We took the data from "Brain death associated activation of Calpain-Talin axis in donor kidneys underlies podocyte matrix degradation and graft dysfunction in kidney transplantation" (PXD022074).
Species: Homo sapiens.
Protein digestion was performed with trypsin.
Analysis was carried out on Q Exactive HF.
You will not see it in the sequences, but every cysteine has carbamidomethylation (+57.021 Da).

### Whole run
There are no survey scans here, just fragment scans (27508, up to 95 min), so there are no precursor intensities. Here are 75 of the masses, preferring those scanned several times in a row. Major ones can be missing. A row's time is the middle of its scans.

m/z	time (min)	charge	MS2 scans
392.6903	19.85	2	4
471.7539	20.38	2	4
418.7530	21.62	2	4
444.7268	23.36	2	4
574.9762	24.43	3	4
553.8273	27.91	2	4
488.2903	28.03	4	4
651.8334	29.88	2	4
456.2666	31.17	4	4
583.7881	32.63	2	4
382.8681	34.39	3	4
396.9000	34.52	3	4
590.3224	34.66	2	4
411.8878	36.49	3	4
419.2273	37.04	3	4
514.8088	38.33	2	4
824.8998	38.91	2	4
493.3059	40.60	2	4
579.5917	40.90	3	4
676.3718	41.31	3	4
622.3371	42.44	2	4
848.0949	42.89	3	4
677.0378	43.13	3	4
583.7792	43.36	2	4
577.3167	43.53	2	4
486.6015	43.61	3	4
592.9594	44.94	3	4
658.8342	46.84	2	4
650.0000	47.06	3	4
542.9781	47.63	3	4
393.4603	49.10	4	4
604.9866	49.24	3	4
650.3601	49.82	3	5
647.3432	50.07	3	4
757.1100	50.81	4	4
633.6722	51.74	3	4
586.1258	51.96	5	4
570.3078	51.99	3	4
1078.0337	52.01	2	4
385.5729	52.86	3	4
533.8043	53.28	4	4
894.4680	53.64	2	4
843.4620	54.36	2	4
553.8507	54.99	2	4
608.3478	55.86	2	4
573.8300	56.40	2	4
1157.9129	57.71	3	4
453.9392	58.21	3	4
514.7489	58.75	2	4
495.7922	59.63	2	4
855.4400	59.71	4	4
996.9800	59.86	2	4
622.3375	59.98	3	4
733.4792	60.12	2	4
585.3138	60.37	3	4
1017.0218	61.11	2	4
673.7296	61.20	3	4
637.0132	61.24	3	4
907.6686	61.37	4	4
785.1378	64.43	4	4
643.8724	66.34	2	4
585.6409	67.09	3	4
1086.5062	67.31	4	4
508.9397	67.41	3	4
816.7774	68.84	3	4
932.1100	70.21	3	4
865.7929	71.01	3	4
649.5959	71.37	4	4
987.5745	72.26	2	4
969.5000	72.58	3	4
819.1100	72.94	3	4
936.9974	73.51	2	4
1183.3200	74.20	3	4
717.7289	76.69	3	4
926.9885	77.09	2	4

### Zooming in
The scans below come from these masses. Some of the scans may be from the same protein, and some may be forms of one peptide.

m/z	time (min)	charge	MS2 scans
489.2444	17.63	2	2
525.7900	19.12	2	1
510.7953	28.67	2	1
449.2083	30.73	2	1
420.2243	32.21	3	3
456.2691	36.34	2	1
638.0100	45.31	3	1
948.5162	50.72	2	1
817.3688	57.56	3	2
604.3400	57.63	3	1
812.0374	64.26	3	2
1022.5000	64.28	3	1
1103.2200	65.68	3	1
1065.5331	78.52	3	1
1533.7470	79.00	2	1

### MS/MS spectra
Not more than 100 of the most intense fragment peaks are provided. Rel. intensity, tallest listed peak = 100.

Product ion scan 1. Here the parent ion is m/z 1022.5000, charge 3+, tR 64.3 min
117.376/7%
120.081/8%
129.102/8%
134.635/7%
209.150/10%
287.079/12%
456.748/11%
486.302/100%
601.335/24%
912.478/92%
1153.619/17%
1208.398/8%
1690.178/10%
Peak identities:
imm F	120.08
b3-H2O	287.08
y8²⁺	456.75
y4	486.30
y5	601.34
y8	912.48
y11	1153.62
Putative IDs:
1) GSCFWVAESEEKVVGM[Oxidation]VGALPVDDPTLR isolated at M+1 - 0.50
2) GSCFW[Oxidation]VAESEEKVVGMVGALPVDDPTLR isolated at M+1 - 0.10
The fragments leave the site open.

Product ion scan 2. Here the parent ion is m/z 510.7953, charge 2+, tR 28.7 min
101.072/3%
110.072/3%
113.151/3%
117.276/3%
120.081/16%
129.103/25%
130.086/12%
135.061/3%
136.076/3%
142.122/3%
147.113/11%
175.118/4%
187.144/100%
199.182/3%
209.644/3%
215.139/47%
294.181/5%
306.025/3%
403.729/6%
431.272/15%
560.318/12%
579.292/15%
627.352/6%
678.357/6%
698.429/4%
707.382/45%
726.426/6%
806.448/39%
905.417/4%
Peak identities:
imm Q	101.07
imm F	120.08
y1-H2O	129.10
y1-NH3	130.09
y1	147.11
a2	187.14
b2	215.14
y6²⁺	403.73
y3	431.27
y4	560.32
y5	707.38
y6	806.45
Putative IDs:
1) TLVFEQRK - 0.99

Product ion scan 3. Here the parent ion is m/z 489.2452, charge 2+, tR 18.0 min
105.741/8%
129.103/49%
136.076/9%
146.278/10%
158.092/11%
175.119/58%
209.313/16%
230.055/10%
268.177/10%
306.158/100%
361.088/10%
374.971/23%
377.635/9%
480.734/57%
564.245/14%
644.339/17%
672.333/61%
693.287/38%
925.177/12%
Peak identities:
y1-NH3	158.09
y1	175.12
b2-NH3	268.18
y2	306.16
precursor-NH3²⁺	480.73
y4	564.25
a5	644.34
b5	672.33
y5	693.29
Putative IDs:
1) KREEEMR - 0.99

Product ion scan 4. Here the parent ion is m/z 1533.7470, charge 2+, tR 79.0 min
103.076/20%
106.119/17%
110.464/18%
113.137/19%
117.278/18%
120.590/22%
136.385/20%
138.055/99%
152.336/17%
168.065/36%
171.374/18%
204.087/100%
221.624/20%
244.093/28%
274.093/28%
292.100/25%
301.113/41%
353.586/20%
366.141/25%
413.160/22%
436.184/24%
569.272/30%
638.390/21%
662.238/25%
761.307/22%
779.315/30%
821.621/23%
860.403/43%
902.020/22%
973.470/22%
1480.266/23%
Peak identities:
b2	244.09
b3	301.11
y5	569.27
b6-H2O	662.24
b7-H2O	761.31
b7	779.32
y7	860.40
y8	973.47
Putative IDs:
1) DQGYSEVILDTGTIQLSAMALYQSMGFK - 0.60

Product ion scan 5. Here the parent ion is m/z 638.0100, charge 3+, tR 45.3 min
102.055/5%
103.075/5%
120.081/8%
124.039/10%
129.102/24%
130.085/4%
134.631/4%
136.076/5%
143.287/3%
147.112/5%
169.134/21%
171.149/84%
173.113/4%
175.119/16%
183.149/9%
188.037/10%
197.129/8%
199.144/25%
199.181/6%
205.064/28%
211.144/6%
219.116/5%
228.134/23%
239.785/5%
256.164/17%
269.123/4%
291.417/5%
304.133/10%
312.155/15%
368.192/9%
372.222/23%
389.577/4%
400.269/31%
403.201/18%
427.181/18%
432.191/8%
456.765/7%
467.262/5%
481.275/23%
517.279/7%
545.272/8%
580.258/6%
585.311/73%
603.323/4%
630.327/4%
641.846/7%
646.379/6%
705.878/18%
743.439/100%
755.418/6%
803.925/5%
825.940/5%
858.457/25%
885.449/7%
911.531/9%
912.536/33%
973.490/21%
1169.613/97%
Peak identities:
imm E	102.06
y1-H2O	129.10
y1-NH3	130.09
y1	147.11
int PV-CO	169.13
a2	171.15
int LP-CO	183.15
int PV	197.13
b2	199.14
int GM[Oxidation]	205.06
int LP	211.14
int VGA	228.13
b3	256.16
int VGM[Oxidation]	304.13
int PVD	312.16
y6²⁺	372.22
b4	403.20
int PVDD	427.18
y10²⁺	585.31
b7	630.33
y11²⁺	641.85
y5	646.38
y13²⁺	705.88
y6	743.44
y14²⁺	755.42
y7	858.46
y8	973.49
y10	1169.61
Putative IDs:
1) VVGM[Oxidation]VGALPVDDPTLREK - 0.99

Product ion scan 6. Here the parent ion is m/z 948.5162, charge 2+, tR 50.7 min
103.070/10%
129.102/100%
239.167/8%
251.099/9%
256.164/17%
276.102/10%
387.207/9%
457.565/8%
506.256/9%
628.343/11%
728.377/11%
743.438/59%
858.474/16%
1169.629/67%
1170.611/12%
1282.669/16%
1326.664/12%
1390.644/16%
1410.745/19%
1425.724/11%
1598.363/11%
Against scan 5, the neutral mass is about 15.99 Da lighter. Shared peaks include scan 5's b3, y6, y7 and y10. Shifted by that mass: scan 5's b4 to 387.21.
Peak identities:
y1-H2O	129.10
b3	256.16
b4	387.21
y6	743.44
y7	858.47
y10	1169.63
y13	1410.75
Putative IDs:
1) VVGMVGALPVDDPTLREK - 0.90

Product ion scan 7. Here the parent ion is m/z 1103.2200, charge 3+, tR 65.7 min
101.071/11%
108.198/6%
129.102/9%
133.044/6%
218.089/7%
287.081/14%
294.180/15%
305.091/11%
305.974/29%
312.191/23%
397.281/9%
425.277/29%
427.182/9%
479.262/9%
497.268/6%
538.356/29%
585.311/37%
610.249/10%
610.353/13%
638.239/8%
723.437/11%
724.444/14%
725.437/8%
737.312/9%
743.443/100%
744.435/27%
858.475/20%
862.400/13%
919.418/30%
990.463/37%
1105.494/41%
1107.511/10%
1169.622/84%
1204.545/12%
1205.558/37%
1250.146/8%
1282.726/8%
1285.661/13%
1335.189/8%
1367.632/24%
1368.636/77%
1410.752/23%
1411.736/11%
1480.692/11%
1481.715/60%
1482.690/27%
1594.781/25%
Peak identities:
y1-H2O	129.10
imm C(cam)	133.04
b3-H2O	287.08
int PTL-H2O	294.18
b3	305.09
int PTL	312.19
int PVDD	427.18
y10²⁺	585.31
a5	610.25
b5	638.24
y6-H2O	725.44
b6	737.31
y6	743.44
y7	858.48
y10	1169.62
y13	1410.75
Putative IDs:
1) GSCFWVAESEEKVVGMVGALPVDDPTLREK isolated at M+2 - 0.60

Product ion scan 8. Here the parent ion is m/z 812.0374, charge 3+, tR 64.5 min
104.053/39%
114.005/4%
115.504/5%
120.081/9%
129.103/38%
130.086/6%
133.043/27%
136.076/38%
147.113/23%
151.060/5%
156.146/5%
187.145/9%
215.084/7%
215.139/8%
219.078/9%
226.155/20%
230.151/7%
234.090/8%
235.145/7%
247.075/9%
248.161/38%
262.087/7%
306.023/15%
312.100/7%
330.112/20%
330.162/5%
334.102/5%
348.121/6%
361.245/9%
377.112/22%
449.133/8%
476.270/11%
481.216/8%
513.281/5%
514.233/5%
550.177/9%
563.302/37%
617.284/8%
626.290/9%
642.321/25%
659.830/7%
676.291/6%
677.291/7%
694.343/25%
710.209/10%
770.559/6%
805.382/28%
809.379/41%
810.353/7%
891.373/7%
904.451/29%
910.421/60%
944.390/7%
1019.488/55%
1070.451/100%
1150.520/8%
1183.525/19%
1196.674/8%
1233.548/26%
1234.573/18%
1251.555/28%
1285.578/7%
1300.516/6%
Peak identities:
imm M	104.05
y1-H2O	129.10
y1-NH3	130.09
imm C(cam)	133.04
imm Y	136.08
y1	147.11
int TL-CO	187.15
int TL	215.14
int MS	219.08
b2	226.16
y2-H2O	230.15
int CT-CO	234.09
int DM	247.08
y2	248.16
int CT	262.09
int DMT-H2O	330.11
int DMT	348.12
y3	361.25
int CTD	377.11
int DMSD	449.13
y4	476.27
b4	513.28
int PWTE	514.23
y5	563.30
b10-H2O²⁺	617.28
b10²⁺	626.29
b5	642.32
int PWTEY	677.29
y6	694.34
b6	805.38
y7	809.38
b7	904.45
y8	910.42
b8	1019.49
y9	1070.45
b9	1150.52
y10	1183.53
b10-H2O	1233.55
b10	1251.56
Putative IDs:
1) KPWTEYVDMTLCTDMSDITK - 0.99

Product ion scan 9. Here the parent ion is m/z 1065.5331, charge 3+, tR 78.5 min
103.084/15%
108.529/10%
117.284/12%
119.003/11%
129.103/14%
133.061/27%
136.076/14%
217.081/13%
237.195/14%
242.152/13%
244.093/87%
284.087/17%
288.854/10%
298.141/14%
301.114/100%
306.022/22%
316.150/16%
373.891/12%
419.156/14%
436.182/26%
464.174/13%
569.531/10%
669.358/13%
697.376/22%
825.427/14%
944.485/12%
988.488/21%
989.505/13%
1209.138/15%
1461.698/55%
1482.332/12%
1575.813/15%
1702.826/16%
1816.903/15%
Peak identities:
y1-H2O	129.10
imm Y	136.08
int SE	217.08
b2	244.09
b3-NH3	284.09
int SEV-H2O	298.14
b3	301.11
int SEV	316.15
a4	436.18
b4	464.17
y6	697.38
y7	825.43
y8	988.49
y13	1461.70
Putative IDs:
1) DQGYSEVILDTGTIQLSAMALYQSMGFKK - 0.90

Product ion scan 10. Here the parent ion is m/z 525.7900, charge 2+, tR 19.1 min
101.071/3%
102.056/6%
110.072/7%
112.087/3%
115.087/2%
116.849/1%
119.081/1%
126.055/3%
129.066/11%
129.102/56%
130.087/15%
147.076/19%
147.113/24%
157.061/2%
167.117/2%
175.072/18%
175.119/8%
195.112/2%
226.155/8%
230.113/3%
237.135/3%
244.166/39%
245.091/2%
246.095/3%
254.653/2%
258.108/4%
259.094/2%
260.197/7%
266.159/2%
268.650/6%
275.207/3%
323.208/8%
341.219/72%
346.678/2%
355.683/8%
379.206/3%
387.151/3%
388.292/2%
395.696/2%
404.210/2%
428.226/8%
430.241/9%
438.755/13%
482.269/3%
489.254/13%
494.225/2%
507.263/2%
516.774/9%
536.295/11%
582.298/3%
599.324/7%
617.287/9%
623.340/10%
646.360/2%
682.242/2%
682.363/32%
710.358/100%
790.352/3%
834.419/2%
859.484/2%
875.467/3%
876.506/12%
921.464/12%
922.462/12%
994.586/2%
Peak identities:
imm Q	101.07
imm R-NH3	112.09
y1-H2O	129.10
y1-NH3	130.09
a2	147.08
y1	147.11
b2-H2O	157.06
int PP-CO	167.12
b2	175.07
int PP	195.11
y2-H2O	226.16
y2	244.17
y3-H2O	323.21
y3	341.22
b7-H2O²⁺	346.68
b7²⁺	355.68
b8-NH3²⁺	395.70
b8²⁺	404.21
b4	428.23
y8-NH3²⁺	430.24
y8²⁺	438.76
y9²⁺	482.27
b5-H2O	507.26
int PRPGQ	536.30
b6	582.30
a7	682.36
b7	710.36
y8-NH3	859.48
y8	876.51
Putative IDs:
1) SSPRPGQPPK - 0.99

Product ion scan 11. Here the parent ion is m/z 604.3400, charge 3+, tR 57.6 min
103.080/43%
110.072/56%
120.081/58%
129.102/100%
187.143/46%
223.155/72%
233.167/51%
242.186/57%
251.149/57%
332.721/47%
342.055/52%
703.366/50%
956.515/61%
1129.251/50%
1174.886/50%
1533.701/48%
Peak identities: no assignments
Putative IDs: unassigned

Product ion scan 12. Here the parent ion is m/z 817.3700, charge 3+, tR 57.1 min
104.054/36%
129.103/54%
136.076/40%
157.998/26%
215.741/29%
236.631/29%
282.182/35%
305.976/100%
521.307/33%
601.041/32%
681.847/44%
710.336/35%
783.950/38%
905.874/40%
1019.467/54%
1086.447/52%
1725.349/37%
Against scan 8, this peptide measures about 16.00 Da heavier. The peaks in common include that scan's b8. Shifted by that mass: scan 8's y6 to 710.34, y9 to 1086.45.
Peak identities:
imm M	104.05
y1-H2O	129.10
imm Y	136.08
y6	710.34
b8	1019.47
y9	1086.45
Putative IDs:
1) KPWTEYVDMTLCTDM[Oxidation]SDITK - 0.60

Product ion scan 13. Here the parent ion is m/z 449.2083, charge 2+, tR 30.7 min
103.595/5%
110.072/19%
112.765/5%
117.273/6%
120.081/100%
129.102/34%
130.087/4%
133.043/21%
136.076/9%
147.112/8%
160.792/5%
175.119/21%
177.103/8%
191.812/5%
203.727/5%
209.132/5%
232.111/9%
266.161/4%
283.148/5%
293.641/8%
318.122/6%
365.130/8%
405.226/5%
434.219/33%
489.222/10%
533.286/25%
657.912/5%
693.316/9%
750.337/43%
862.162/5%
Peak identities:
imm F	120.08
imm C(cam)	133.04
y1	175.12
a2	177.10
y2-NH3	318.12
b3	365.13
y3	434.22
y4	533.29
y5	693.32
y6	750.34
Putative IDs:
1) FGCVVCR - 0.99

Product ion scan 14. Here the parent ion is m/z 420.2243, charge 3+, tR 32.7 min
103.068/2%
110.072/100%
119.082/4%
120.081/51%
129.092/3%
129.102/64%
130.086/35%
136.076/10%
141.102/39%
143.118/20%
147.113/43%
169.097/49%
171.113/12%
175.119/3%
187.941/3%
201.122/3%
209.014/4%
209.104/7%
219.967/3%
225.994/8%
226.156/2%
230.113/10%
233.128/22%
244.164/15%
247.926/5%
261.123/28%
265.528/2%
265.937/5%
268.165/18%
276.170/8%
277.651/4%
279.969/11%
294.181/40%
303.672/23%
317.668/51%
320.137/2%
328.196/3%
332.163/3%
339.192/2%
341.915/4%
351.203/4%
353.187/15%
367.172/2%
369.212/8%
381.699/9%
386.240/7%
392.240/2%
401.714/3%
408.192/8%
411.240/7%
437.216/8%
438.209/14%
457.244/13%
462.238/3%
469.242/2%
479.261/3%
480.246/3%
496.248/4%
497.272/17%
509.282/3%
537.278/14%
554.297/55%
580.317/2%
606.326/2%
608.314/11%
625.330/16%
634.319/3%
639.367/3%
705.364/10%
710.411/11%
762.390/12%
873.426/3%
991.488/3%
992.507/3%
Peak identities: no assignments
Putative IDs: none found

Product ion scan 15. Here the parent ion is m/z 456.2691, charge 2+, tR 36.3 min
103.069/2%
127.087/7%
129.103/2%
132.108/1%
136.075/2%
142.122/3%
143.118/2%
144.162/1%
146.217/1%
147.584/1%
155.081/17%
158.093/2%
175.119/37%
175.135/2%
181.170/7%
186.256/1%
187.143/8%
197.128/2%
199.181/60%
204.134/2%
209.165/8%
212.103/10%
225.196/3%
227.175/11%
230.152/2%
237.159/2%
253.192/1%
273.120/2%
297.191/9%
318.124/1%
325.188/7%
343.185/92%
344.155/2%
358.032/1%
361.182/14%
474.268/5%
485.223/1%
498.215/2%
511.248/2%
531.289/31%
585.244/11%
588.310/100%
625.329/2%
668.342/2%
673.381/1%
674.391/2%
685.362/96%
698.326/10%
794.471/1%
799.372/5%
Peak identities:
int PG-CO	127.09
int PG	155.08
y1-NH3	158.09
y1	175.12
a2	199.18
b2-H2O	209.17
int PGG	212.10
b2	227.18
y2-NH3	273.12
int IPGG	325.19
y7²⁺	343.19
y3-NH3	344.16
y3	361.18
y4	474.27
int PGGIAD	511.25
y5	531.29
y6	588.31
y7-NH3	668.34
y7	685.36
Putative IDs:
1) IIPGGIADR - 0.99

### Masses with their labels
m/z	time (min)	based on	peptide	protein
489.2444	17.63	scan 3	KREEEMR	TMED10
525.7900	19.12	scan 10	SSPRPGQPPK	CLDN2
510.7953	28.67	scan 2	TLVFEQRK	TMED5
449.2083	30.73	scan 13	FGCVVCR	PRXL2B
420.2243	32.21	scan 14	unknown	-
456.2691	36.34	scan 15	IIPGGIADR	LIN7C
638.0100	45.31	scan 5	VVGM[Oxidation]VGALPVDDPTLREK	NAT8
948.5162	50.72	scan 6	VVGMVGALPVDDPTLREK	NAT8
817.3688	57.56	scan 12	KPWTEYVDMTLCTDM[Oxidation]SDITK (uncertain)	NAT8, if the peptide is right
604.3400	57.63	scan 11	unknown	-
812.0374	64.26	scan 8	KPWTEYVDMTLCTDMSDITK	NAT8
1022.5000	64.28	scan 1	GSCFWVAESEEKVVGM[Oxidation]VGALPVDDPTLR isolated at M+1 (uncertain)	NAT8, if the peptide is right
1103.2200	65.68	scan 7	GSCFWVAESEEKVVGMVGALPVDDPTLREK isolated at M+2 (uncertain)	NAT8, if the peptide is right
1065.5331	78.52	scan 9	DQGYSEVILDTGTIQLSAMALYQSMGFKK	NAT8
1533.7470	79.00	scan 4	DQGYSEVILDTGTIQLSAMALYQSMGFK (uncertain)	NAT8, if the peptide is right

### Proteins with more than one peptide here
- Scans 5, 6, 8 and 9: 3 peptides of N-acetyltransferase 8 (NAT8, Q9UHE5). These scans cover residues 80-99, 118-135 and 167-195 of its 227 residues. Scans 1, 4, 7 and 12 may belong here too.